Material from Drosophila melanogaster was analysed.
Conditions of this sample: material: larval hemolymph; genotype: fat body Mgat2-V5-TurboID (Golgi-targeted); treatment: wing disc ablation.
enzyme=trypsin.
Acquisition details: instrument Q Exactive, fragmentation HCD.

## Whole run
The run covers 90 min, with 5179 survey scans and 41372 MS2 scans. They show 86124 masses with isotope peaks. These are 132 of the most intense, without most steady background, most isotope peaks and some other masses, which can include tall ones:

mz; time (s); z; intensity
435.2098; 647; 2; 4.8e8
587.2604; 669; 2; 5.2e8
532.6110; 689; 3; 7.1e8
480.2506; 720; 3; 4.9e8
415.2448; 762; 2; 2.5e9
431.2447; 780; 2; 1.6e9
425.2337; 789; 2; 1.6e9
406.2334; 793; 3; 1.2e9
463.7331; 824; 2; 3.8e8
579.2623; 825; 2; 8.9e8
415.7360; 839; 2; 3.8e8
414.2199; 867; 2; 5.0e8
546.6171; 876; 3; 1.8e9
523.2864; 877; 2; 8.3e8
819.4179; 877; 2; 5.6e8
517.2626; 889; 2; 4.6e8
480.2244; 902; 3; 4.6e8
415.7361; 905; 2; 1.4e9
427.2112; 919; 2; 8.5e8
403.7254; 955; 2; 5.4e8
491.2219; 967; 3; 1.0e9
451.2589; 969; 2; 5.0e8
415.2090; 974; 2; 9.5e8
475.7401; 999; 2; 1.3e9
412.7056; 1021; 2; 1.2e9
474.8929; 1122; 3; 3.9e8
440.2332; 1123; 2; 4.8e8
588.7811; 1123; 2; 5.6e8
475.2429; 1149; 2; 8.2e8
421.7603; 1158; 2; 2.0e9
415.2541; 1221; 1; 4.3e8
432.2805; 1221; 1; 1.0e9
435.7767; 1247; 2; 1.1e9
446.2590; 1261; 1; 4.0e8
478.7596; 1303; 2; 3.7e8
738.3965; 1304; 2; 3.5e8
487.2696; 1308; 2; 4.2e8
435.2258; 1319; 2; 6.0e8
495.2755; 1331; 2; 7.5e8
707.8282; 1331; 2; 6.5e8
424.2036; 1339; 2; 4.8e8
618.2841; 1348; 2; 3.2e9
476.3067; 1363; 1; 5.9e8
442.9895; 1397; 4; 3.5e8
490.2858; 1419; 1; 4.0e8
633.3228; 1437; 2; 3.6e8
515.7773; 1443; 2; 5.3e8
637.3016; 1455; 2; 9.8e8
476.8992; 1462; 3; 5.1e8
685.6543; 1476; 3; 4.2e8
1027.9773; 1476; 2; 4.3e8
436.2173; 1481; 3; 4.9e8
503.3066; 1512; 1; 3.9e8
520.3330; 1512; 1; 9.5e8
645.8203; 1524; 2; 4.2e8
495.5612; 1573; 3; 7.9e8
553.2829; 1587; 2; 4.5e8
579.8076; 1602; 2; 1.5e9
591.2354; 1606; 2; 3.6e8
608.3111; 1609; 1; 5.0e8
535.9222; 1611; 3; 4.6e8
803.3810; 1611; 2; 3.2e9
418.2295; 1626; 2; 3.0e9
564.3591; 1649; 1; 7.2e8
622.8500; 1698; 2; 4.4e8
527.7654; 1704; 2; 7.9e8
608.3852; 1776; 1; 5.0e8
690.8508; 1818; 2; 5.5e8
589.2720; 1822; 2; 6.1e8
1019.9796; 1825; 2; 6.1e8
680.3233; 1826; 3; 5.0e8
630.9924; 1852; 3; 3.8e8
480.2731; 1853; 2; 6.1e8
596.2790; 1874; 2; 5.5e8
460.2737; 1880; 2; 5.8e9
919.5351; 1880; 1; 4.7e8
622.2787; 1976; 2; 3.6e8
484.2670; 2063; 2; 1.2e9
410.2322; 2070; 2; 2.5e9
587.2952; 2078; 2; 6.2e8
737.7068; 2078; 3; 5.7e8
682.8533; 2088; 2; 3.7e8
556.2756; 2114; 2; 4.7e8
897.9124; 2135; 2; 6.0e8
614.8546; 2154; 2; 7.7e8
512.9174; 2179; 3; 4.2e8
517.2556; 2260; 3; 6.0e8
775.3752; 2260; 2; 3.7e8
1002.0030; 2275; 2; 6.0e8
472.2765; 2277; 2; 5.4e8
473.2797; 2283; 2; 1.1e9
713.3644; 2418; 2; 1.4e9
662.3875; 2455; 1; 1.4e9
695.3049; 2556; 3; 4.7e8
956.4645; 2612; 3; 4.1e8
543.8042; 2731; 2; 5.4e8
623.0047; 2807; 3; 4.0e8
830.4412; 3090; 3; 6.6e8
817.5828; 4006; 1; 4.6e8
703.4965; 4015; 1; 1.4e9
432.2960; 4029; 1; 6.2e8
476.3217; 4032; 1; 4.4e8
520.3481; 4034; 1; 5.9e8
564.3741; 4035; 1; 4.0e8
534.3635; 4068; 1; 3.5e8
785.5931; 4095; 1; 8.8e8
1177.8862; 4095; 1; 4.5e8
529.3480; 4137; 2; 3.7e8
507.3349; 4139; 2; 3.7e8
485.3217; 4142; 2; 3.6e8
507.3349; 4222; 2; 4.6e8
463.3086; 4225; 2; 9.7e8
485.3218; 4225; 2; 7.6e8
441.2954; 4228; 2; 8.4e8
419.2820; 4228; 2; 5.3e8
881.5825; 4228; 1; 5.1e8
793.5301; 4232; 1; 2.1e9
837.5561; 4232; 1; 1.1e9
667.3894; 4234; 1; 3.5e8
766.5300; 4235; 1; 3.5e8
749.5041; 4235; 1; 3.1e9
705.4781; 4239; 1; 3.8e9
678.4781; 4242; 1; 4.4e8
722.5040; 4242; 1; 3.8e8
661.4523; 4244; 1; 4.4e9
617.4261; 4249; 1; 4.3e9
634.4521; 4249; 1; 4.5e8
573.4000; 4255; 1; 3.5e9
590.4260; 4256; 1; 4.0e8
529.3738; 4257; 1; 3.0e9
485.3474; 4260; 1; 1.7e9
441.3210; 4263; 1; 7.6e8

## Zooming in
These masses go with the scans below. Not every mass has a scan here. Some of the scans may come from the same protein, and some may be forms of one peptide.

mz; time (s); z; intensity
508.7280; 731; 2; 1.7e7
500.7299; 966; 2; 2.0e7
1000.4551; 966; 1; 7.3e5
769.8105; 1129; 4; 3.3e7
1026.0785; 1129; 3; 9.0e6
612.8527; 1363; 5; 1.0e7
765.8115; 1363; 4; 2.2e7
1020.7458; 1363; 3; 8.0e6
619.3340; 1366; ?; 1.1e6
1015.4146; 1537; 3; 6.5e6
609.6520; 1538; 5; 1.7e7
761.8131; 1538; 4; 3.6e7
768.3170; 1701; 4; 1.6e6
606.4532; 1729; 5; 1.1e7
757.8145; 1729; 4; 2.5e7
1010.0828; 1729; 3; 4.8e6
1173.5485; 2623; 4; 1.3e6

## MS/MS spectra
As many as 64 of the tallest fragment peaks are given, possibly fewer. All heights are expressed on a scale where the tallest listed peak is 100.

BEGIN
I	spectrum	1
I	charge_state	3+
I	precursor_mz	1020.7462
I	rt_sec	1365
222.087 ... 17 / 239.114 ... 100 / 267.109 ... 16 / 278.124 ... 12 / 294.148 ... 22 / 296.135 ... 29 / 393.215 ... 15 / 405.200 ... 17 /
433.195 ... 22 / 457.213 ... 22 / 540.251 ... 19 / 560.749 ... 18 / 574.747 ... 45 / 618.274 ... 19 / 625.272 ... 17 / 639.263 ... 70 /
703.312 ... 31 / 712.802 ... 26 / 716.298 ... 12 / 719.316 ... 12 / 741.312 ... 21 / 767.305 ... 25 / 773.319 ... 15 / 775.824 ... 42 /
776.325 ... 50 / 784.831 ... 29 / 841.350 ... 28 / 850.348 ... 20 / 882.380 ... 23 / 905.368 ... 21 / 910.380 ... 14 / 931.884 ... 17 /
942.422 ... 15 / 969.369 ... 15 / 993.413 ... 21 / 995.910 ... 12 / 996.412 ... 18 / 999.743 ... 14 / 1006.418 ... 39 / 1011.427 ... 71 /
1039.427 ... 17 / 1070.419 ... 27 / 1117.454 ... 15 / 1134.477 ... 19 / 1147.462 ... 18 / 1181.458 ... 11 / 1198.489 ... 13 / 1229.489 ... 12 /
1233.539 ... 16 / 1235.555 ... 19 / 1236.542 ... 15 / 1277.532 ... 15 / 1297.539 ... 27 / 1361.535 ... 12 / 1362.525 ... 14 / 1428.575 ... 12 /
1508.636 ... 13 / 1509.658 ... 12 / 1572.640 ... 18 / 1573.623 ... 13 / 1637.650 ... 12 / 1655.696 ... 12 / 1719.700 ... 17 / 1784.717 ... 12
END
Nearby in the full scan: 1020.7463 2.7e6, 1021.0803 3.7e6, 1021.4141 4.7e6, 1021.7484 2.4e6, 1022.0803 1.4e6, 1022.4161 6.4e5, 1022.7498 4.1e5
Fragment ions: 239.114 b2, 267.109 int. EH, 278.124 b3-H2O, 294.148 y2, 296.135 b3, 393.215 y3-CH4SO, 405.200 a4, 433.195 b4, 457.213 y3, 540.251 y4-CH4SO, 574.747 b10^2, 618.274 b6, 639.263 b11^2, 703.312 y5-CH4SO, 712.802 b12^2, 719.316 b7, 741.312 b13^2, 767.305 y5, 775.824 b14-H2O^2, 776.325 b14-NH3^2, 784.831 b14^2, 841.350 b15-H2O^2, 850.348 b15^2, 882.380 b8, 905.368 y7-CH4SO, 931.884 b16^2, 969.369 y7, 993.413 b9-H2O, 995.910 b17^2, 996.412 b17^2 13C, 1006.418 y8-CH4SO, 1011.427 b9, 1070.419 y8, 1134.477 y9-CH4SO, 1147.462 b20^2, 1181.458 y9-NH3, 1277.532 b11, 1297.539 y10-CH4SO, 1361.535 y10, 1428.575 y11-CH4SO, 1572.640 y13-CH4SO, 1719.700 y14-CH4SO
What it could be: {"THGHGQTYEHEFGSMYQTSDYM(+15.99)YM(+15.99)K": 0.99}
From: Larval serum protein 1 alpha chain (Lsp1alpha, P11995)

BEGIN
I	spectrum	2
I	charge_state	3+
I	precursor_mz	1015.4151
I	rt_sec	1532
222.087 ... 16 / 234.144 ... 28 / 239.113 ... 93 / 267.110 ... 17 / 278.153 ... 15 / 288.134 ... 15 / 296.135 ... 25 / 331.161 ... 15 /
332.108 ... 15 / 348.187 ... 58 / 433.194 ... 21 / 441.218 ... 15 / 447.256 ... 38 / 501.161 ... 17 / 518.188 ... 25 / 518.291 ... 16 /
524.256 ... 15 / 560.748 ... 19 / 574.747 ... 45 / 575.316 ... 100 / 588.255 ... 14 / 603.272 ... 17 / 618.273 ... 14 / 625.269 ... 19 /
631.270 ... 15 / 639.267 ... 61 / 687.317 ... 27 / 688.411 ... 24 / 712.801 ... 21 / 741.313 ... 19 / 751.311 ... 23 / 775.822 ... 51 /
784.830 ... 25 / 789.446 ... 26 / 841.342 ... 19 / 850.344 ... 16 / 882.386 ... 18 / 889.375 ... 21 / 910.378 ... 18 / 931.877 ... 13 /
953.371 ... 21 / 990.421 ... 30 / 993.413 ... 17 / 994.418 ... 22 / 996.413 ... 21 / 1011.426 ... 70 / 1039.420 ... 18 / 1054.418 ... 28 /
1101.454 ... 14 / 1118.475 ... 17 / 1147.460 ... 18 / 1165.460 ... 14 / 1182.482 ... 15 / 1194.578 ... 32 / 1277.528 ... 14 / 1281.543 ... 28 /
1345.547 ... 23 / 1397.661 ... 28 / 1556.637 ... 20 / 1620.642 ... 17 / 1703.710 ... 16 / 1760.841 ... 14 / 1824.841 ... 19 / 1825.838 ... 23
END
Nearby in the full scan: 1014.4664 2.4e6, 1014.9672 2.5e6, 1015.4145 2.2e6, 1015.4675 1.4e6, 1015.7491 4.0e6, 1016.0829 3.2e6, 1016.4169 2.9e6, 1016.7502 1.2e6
Against scan 1, this peptide measures about 15.99 Da lighter. Shared peaks include scan 1's b11, b11^2, b12^2, b13^2, b14^2, b15^2, b16^2 and b20^2. Shifted by that mass: scan 1's y2 to 278.153, y3 to 441.218, y5 to 751.311, y7 to 953.371, y8 to 1054.418.
Fragment ions: 239.113 b2, 267.110 int. EH, 278.153 y2, 296.135 b3, 433.194 b4, 441.218 y3, 524.256 y4-CH4SO, 574.747 b10^2, 588.255 y4, 618.273 b6, 639.267 b11^2, 687.317 y5-CH4SO, 712.801 b12^2, 741.313 b13^2, 751.311 y5, 775.822 b14-H2O^2, 784.830 b14^2, 841.342 b15-H2O^2, 850.344 b15^2, 882.386 b8, 889.375 y7-CH4SO, 931.877 b16^2, 953.371 y7, 990.421 y8-CH4SO, 993.413 b9-H2O, 1011.426 b9, 1054.418 y8, 1118.475 y9-CH4SO, 1147.460 b20^2, 1165.460 y9-NH3, 1182.482 y9, 1277.528 b11, 1281.543 y10-CH4SO, 1345.547 y10, 1556.637 y13-CH4SO, 1620.642 y13, 1703.710 y14-CH4SO
What it could be: {"THGHGQTYEHEFGSMYQTSDYM(+15.99)YMK": 0.98}
From: Larval serum protein 1 alpha chain (Lsp1alpha, P11995)

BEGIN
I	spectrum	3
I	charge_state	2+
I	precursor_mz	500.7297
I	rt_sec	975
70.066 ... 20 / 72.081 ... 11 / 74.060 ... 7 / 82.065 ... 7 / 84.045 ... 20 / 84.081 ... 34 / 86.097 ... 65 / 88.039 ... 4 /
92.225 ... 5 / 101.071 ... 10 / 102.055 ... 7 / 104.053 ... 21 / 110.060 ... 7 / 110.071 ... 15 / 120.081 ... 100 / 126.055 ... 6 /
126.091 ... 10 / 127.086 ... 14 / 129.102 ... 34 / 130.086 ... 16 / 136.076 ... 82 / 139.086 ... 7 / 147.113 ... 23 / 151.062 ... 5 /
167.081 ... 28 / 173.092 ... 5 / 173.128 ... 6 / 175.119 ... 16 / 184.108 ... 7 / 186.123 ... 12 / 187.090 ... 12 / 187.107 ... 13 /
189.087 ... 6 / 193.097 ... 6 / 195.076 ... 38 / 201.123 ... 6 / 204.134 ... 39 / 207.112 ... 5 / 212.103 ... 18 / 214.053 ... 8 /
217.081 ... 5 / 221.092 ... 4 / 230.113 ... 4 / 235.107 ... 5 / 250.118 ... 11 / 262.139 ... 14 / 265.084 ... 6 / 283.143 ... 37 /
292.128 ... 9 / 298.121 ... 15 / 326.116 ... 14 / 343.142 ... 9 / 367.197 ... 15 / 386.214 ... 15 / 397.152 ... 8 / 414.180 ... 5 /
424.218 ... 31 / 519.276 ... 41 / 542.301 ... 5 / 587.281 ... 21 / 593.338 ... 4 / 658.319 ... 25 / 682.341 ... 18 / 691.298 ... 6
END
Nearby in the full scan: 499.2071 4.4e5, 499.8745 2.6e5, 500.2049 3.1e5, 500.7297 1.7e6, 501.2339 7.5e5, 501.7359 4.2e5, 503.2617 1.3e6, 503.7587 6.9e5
Fragment ions: 84.045 imm(Q-NH3), 84.081 imm(K-NH3), 101.071 imm(Q), 104.053 imm(M), 127.086 a1, 129.102 y1-H2O, 130.086 y1-NH3, 136.076 imm(Y), 147.113 y1, 184.108 a2, 186.123 y2-H2O, 187.107 y2-NH3, 195.076 b2-NH3, 204.134 y2, 212.103 b2, 292.128 int. AYG, 326.116 b3-NH3, 343.142 b3, 367.197 y3, 397.152 b4-NH3, 414.180 b4, 424.218 y4, 587.281 y5, 658.319 y6
What it could be: {"(+26.02)-QGMAYGYGK": 0.80}
From: Larval serum protein 1 alpha chain (Lsp1alpha, P11995), if the peptide is right

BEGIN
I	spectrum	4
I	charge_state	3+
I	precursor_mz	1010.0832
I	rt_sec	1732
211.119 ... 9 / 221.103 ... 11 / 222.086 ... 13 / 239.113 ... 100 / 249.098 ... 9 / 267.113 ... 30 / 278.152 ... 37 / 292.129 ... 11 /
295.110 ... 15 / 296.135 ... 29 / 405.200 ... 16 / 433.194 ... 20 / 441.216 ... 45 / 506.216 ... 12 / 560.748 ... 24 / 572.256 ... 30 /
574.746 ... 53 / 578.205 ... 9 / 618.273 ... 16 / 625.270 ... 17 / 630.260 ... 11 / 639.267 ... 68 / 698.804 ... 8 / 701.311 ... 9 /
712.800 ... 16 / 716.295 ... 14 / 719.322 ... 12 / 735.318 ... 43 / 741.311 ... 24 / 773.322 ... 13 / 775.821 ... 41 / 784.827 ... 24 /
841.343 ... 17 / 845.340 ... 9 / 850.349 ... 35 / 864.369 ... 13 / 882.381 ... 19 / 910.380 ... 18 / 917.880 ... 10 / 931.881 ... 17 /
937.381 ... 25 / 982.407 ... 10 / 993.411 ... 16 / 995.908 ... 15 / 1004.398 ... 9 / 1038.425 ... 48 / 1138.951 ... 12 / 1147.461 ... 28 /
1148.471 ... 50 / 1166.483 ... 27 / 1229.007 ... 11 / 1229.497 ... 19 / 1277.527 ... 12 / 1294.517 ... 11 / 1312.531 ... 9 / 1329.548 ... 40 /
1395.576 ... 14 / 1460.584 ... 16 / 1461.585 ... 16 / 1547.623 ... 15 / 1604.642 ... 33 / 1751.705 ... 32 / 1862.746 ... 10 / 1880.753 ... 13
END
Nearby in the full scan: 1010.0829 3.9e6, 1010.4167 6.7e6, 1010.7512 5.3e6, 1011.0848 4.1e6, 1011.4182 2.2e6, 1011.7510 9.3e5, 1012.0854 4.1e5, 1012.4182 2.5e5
Compared with scan 2, this peptide measures about 16.00 Da lighter. Shared peaks include scan 2's b11^2, b12^2, b13^2, b14^2, b16^2, b20^2, y2 and y3. Moved by the same mass: scan 2's y4 to 572.256, y5 to 735.318, y7 to 937.381, y8 to 1038.425, y9 to 1166.483.
Fragment ions: 211.119 a2, 221.103 b2-H2O, 239.113 b2, 278.152 y2, 292.129 int. YQ, 295.110 int. MY, 296.135 b3, 405.200 a4, 433.194 b4, 441.216 y3, 506.216 b9^2, 572.256 y4, 574.746 b10^2, 618.273 b6, 630.260 b11-H2O^2, 639.267 b11^2, 701.311 b7-H2O, 712.800 b12^2, 719.322 b7, 735.318 y5, 741.311 b13^2, 775.821 b14-H2O^2, 784.827 b14^2, 841.343 b15-H2O^2, 850.349 y6, 864.369 b8-H2O, 882.381 b8, 931.881 b16^2, 937.381 y7, 993.411 b9-H2O, 995.908 b17^2, 1004.398 p-NH3^3, 1038.425 y8, 1138.951 b20-NH3^2, 1147.461 b20^2, 1166.483 y9, 1277.527 b11, 1294.517 b22^2, 1312.531 y10-NH3, 1329.548 y10, 1395.576 y23^2, 1460.584 y11, 1461.585 y11 13C, 1547.623 y12, 1604.642 y13, 1751.705 y14, 1862.746 b16, 1880.753 y15
What it could be: {"THGHGQTYEHEFGSMYQTSDYMYMK": 0.99}
From: Larval serum protein 1 alpha chain (Lsp1alpha, P11995)

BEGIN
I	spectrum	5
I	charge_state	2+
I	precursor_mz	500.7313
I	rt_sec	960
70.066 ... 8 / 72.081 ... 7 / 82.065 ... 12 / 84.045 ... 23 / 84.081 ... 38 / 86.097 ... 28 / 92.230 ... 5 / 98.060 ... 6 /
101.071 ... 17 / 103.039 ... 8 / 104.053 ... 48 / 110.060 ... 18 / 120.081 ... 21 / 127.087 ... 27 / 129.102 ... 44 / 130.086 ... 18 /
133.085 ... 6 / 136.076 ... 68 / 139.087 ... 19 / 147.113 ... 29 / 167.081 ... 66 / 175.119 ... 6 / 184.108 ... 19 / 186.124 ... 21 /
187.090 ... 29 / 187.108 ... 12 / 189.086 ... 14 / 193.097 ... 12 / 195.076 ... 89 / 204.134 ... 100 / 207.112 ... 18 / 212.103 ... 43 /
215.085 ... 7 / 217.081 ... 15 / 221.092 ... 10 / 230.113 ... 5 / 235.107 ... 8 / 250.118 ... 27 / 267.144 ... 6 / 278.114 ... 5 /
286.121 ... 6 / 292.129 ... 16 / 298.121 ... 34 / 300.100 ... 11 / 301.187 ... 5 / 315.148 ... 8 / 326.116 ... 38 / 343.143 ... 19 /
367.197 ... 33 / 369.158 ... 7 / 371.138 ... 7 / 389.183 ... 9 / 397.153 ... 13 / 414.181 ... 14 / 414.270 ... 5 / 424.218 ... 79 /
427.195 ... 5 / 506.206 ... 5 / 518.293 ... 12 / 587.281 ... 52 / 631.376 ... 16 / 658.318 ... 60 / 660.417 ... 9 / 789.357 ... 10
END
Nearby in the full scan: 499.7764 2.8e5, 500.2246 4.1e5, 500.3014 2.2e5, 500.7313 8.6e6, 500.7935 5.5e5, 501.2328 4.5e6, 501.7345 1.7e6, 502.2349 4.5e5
Fragment ions: 84.045 imm(Q-NH3), 84.081 imm(K-NH3), 101.071 imm(Q), 104.053 imm(M), 127.087 a1, 129.102 y1-H2O, 130.086 y1-NH3, 136.076 imm(Y), 147.113 y1, 184.108 a2, 186.124 y2-H2O, 187.108 y2-NH3, 193.097 int. YG-CO, 195.076 b2-NH3, 204.134 y2, 207.112 int. AY-CO, 212.103 b2, 221.092 int. YG, 235.107 int. AY, 278.114 int. GYG, 292.129 int. AYG, 315.148 a3, 326.116 b3-NH3, 343.143 b3, 367.197 y3, 397.153 b4-NH3, 414.181 b4, 424.218 y4, 587.281 y5, 658.318 y6, 789.357 y7
What it could be: {"(+26.02)-QGMAYGYGK": 0.85}
From: Larval serum protein 1 alpha chain (Lsp1alpha, P11995)

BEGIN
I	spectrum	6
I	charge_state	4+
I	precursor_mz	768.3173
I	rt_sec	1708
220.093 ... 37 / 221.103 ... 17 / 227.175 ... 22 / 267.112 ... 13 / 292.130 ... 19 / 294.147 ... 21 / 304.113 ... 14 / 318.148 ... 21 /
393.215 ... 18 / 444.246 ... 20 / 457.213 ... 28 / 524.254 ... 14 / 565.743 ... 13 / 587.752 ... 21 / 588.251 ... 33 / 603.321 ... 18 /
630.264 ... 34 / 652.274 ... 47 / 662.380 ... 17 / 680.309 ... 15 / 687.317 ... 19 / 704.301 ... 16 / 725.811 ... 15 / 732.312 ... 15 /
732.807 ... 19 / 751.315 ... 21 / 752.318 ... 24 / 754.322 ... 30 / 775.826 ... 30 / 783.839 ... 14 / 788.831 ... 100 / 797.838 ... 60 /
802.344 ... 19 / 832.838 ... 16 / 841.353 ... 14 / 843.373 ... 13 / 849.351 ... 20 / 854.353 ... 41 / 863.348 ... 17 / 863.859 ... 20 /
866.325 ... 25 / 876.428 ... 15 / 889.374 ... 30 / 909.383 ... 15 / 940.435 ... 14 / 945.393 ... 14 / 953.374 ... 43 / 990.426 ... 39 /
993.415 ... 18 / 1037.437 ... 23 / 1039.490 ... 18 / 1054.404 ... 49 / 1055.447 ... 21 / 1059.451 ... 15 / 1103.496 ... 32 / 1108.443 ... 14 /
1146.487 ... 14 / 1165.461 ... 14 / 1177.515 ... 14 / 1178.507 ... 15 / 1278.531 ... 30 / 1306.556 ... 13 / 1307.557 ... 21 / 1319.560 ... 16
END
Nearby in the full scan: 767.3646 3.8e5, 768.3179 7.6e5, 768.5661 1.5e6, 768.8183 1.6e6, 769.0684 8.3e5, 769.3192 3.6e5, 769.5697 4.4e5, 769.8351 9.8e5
Fragment ions: no assignments
What it could be: unassigned

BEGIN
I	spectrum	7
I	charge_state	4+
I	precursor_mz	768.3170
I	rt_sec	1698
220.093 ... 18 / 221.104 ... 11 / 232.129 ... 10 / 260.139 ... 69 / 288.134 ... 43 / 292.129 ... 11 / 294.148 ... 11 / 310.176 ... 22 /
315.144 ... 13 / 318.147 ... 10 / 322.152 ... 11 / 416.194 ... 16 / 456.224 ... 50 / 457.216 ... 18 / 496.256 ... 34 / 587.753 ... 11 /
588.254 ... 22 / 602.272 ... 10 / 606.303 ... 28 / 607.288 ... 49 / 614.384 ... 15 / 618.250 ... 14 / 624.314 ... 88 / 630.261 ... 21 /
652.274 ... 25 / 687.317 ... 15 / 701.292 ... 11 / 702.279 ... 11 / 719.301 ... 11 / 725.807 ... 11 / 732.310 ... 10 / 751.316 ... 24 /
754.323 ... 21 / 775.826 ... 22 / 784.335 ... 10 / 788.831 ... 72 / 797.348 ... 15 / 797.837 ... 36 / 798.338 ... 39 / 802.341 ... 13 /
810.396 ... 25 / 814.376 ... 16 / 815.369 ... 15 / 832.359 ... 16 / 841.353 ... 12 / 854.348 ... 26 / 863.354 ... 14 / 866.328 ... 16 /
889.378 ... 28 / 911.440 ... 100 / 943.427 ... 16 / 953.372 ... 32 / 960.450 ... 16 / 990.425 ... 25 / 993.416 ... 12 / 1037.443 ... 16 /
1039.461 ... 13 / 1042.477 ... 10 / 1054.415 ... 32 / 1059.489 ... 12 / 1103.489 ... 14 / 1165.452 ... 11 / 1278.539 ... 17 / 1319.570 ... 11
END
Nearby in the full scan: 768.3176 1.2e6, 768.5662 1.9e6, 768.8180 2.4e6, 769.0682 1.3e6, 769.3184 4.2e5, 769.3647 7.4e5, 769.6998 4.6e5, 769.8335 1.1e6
Fragment ions: 221.104 b4-H2O^2, 292.129 int. FGS, 294.148 y2, 322.152 b3, 457.216 y3, 587.753 b10^2, 588.254 y4, 630.261 b16^3, 652.274 b11^2, 687.317 y5-CH4SO, 725.807 b12^2, 751.316 y5, 754.323 b13^2, 788.831 b14-H2O^2, 797.837 b14^2, 798.338 b14^2 13C, 802.341 y6-CH4SO, 854.348 b15-H2O^2, 863.354 b15^2, 866.328 y6, 889.378 y7-CH4SO, 953.372 y7, 990.425 y8-CH4SO, 1037.443 b9, 1054.415 y8, 1165.452 y9-NH3
What it could be: {"(+26.02)-THGHGQTYEHEFGSMYQTSDYMYM(+15.99)K": 0.35}
From: Larval serum protein 1 alpha chain (Lsp1alpha, P11995), if the peptide is right

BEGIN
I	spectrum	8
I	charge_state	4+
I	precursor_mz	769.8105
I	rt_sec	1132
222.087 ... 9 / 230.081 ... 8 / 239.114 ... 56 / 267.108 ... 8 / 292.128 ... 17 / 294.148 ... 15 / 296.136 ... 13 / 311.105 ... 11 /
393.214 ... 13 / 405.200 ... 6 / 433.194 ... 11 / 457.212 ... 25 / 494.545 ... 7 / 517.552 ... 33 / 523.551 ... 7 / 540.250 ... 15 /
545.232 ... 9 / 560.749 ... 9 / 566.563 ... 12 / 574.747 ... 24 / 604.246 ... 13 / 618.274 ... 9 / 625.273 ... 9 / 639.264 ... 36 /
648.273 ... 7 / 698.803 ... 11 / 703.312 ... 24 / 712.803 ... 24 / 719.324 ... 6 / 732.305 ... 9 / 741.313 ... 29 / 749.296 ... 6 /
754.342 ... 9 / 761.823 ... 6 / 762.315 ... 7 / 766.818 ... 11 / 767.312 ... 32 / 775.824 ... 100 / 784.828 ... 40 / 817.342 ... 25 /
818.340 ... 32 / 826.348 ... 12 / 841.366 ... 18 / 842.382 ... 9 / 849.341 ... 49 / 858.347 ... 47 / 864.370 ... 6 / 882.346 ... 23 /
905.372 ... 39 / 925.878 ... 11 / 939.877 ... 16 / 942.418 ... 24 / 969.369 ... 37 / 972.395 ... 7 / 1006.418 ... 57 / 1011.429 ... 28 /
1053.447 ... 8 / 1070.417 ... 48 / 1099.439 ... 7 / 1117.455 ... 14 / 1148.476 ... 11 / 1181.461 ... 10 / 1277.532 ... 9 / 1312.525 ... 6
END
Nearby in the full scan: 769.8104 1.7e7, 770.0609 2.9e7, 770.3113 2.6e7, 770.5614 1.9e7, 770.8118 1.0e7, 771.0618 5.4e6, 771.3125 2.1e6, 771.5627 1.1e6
Relative to scan 1, the neutral mass is about 16.00 Da heavier. Recurring here: scan 1's b11, b11^2, b12^2, b13^2, b14^2, y5, y7 and y8. Shifted by that mass, divided by the ion's charge: that scan's b15^2 to 858.347, b16^2 to 939.877.
Fragment ions: 239.114 b2, 267.108 int. EH, 292.128 int. YQ, 296.136 b3, 311.105 int. M(+15.99)Y, 405.200 a4, 433.194 b4, 494.545 b13^3, 523.551 b14^3, 574.747 b10^2, 604.246 y4, 618.274 b6, 639.264 b11^2, 712.803 b12^2, 719.324 b7, 732.305 b19^3, 741.313 b13^2, 767.312 y5, 775.824 b14-H2O^2, 784.828 b14^2, 849.341 b15-H2O^2, 858.347 b15^2, 864.370 b8-H2O, 939.877 b16^2, 969.369 y7, 1011.429 b9, 1070.417 y8, 1148.476 b10, 1277.532 b11
What it could be: {"THGHGQTYEHEFGSM(+15.99)YQTSDYMYM(+31.99)K": 0.55, "THGHGQTYEHEFGSM(+15.99)YQTSDYM(+31.99)YMK": 0.30}
Localization is not certain.
From: Larval serum protein 1 alpha chain (Lsp1alpha, P11995)

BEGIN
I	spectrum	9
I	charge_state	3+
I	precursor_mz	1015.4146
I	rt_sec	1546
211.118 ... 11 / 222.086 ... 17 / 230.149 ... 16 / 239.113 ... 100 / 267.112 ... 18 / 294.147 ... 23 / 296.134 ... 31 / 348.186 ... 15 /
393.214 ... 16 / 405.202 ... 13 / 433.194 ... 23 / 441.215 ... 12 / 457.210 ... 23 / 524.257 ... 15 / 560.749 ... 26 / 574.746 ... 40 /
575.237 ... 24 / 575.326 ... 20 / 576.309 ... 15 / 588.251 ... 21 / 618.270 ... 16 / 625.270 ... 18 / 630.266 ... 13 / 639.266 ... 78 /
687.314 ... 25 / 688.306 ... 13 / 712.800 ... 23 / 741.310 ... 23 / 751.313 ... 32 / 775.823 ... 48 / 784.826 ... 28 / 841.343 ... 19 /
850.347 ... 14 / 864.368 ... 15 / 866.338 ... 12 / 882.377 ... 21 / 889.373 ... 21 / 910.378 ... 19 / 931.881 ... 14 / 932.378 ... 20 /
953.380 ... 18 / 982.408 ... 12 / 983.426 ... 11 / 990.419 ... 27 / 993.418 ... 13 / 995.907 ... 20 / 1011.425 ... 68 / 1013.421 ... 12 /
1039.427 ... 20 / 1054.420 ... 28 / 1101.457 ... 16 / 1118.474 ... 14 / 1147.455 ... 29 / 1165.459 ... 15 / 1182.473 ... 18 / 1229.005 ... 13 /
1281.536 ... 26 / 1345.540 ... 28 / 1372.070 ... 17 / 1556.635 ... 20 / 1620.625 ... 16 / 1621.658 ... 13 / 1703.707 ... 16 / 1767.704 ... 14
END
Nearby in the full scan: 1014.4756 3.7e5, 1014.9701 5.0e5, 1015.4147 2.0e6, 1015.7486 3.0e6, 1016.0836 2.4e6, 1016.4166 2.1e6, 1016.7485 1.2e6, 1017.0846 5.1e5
Same precursor as scan 2 and at about the same time. A modification may sit on another residue here, which would move the fragments between the two sites. Shared peaks include scan 2's b20^2, y4, y5, y7, y8, y9, y10 and y13.
Fragment ions: 211.118 a2, 230.149 y2-CH4SO, 239.113 b2, 294.147 y2, 296.134 b3, 393.214 y3-CH4SO, 433.194 b4, 457.210 y3, 574.746 b10^2, 588.251 y4, 618.270 b6, 630.266 b11-H2O^2, 639.266 b11^2, 687.314 y5-CH4SO, 712.800 b12^2, 741.310 b13^2, 751.313 y5, 775.823 b14-H2O^2, 784.826 b14^2, 841.343 b15-H2O^2, 850.347 b15^2, 864.368 b8-H2O, 866.338 y6, 882.377 b8, 889.373 y7-CH4SO, 931.881 b16^2, 932.378 b16^2 13C, 953.380 y7, 983.426 a9, 990.419 y8-CH4SO, 993.418 b9-H2O, 995.907 b17^2, 1011.425 b9, 1054.420 y8, 1118.474 y9-CH4SO, 1147.455 b20^2, 1165.459 y9-NH3, 1182.473 y9, 1229.005 b21^2, 1281.536 y10-CH4SO, 1345.540 y10, 1556.635 y13-CH4SO, 1620.625 y13, 1703.707 y14-CH4SO, 1767.704 y14
What it could be: {"THGHGQTYEHEFGSMYQTSDYMYM(+15.99)K": 0.95}
From: Larval serum protein 1 alpha chain (Lsp1alpha, P11995)

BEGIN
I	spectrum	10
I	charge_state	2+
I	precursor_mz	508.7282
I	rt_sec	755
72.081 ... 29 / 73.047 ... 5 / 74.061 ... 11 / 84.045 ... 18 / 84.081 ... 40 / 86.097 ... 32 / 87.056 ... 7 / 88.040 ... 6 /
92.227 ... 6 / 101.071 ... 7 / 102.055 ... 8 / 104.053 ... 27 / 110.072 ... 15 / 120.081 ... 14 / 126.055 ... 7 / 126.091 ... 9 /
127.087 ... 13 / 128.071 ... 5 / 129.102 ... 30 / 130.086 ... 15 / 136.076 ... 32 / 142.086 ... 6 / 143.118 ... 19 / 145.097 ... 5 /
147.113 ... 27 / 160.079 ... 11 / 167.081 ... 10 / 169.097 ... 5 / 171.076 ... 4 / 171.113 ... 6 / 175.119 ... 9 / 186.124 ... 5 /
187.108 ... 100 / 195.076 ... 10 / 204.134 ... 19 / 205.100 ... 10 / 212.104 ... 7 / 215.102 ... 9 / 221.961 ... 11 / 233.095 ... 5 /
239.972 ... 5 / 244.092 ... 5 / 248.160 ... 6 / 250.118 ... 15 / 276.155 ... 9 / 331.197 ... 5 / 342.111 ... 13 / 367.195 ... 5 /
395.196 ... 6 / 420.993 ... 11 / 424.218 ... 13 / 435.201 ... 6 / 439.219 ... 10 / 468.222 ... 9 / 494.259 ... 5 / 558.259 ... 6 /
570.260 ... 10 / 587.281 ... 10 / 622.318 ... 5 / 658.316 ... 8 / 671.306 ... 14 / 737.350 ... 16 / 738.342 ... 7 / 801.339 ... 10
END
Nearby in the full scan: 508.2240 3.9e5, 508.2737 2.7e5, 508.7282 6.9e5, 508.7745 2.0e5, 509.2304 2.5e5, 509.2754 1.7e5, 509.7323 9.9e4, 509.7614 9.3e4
Relative to scan 5, this peptide measures about 15.99 Da heavier. Recurring here: scan 5's b2, y1, y2, y3, y4, y5 and y6.
Fragment ions: 84.045 imm(Q-NH3), 84.081 imm(K-NH3), 101.071 imm(Q), 104.053 imm(M), 127.087 a1, 129.102 y1-H2O, 130.086 y1-NH3, 136.076 imm(Y), 147.113 y1, 186.124 y2-H2O, 187.108 y2-NH3, 195.076 b2-NH3, 204.134 y2, 212.104 b2, 342.111 b3-NH3, 367.195 y3, 424.218 y4, 570.260 y5-NH3, 587.281 y5, 658.316 y6
What it could be: {"(+26.02)-QGM(+15.99)AYGYGK": 0.80}
From: Larval serum protein 1 alpha chain (Lsp1alpha, P11995), if the peptide is right

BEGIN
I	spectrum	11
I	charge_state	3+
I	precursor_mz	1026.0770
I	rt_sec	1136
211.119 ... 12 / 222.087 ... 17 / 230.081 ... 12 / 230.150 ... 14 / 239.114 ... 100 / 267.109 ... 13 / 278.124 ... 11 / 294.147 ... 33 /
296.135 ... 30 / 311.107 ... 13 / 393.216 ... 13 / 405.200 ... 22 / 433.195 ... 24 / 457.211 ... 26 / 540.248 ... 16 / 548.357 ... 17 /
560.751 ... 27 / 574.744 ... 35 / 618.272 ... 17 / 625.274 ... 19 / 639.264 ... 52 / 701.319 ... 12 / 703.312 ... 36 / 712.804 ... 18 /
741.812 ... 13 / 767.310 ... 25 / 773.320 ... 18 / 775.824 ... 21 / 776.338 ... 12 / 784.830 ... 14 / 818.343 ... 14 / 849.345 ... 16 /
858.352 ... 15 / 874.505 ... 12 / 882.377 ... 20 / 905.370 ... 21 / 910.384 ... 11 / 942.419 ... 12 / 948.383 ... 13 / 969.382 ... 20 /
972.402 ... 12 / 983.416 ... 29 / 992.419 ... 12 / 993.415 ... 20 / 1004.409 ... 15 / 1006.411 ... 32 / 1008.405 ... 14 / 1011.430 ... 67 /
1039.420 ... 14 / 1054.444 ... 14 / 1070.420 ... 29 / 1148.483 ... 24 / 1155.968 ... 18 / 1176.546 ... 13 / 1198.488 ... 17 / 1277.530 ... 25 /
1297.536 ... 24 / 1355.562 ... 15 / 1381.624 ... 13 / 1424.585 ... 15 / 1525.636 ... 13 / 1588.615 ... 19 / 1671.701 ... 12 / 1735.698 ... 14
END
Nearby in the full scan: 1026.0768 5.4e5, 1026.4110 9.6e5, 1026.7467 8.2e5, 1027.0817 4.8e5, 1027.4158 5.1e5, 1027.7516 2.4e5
Fragment ions: 211.119 a2, 239.114 b2, 267.109 int. EH, 278.124 b3-H2O, 296.135 b3, 311.107 int. M(+15.99)Y, 405.200 a4, 433.195 b4, 574.744 b10^2, 618.272 b6, 639.264 b11^2, 701.319 b7-H2O, 712.804 b12^2, 767.310 y5, 775.824 b14-H2O^2, 784.830 b14^2, 849.345 b15-H2O^2, 858.352 b15^2, 882.377 b8, 969.382 y7, 993.415 b9-H2O, 1011.430 b9, 1054.444 b18^2, 1070.420 y8, 1148.483 b10, 1198.488 y9, 1277.530 b11, 1424.585 b12, 1735.698 y14-CH4SO
What it could be: {"THGHGQTYEHEFGSM(+15.99)YQTSDYMYM(+31.99)K": 0.50, "THGHGQTYEHEFGSM(+15.99)YQTSDYM(+31.99)YMK": 0.40}
Localization is not certain.
From: Larval serum protein 1 alpha chain (Lsp1alpha, P11995)

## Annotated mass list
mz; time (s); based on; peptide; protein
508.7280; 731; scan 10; (+26.02)-QGM(+15.99)AYGYGK (uncertain); Lsp1alpha, if the peptide is right
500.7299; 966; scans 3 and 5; (+26.02)-QGMAYGYGK; Lsp1alpha
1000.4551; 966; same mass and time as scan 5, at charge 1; (+26.02)-QGMAYGYGK; Lsp1alpha
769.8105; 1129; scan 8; THGHGQTYEHEFGSM(+15.99)YQTSDYMYM(+31.99)K (site uncertain); Lsp1alpha
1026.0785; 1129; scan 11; THGHGQTYEHEFGSM(+15.99)YQTSDYMYM(+31.99)K (site uncertain); Lsp1alpha
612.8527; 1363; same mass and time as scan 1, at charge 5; THGHGQTYEHEFGSMYQTSDYM(+15.99)YM(+15.99)K; Lsp1alpha
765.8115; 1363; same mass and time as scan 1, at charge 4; THGHGQTYEHEFGSMYQTSDYM(+15.99)YM(+15.99)K; Lsp1alpha
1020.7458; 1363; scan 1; THGHGQTYEHEFGSMYQTSDYM(+15.99)YM(+15.99)K; Lsp1alpha
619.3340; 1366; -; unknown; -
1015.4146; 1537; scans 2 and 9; THGHGQTYEHEFGSMYQTSDYM(+15.99)YMK; Lsp1alpha
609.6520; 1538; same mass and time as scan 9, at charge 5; THGHGQTYEHEFGSMYQTSDYMYM(+15.99)K; Lsp1alpha
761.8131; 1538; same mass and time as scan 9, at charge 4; THGHGQTYEHEFGSMYQTSDYMYM(+15.99)K; Lsp1alpha
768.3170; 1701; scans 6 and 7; (+26.02)-THGHGQTYEHEFGSMYQTSDYMYM(+15.99)K (only a guess); Lsp1alpha, if the peptide is right
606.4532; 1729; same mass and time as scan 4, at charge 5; THGHGQTYEHEFGSMYQTSDYMYMK; Lsp1alpha
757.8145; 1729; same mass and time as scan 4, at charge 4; THGHGQTYEHEFGSMYQTSDYMYMK; Lsp1alpha
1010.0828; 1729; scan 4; THGHGQTYEHEFGSMYQTSDYMYMK; Lsp1alpha
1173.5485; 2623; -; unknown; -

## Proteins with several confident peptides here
- Scans 1, 2, 4, 5, 8, 9 and 11: 2 peptides of Larval serum protein 1 alpha chain (Lsp1alpha, P11995). These scans cover residues 214-247 of its 816 residues. Scans 3, 7 and 10 may belong here too.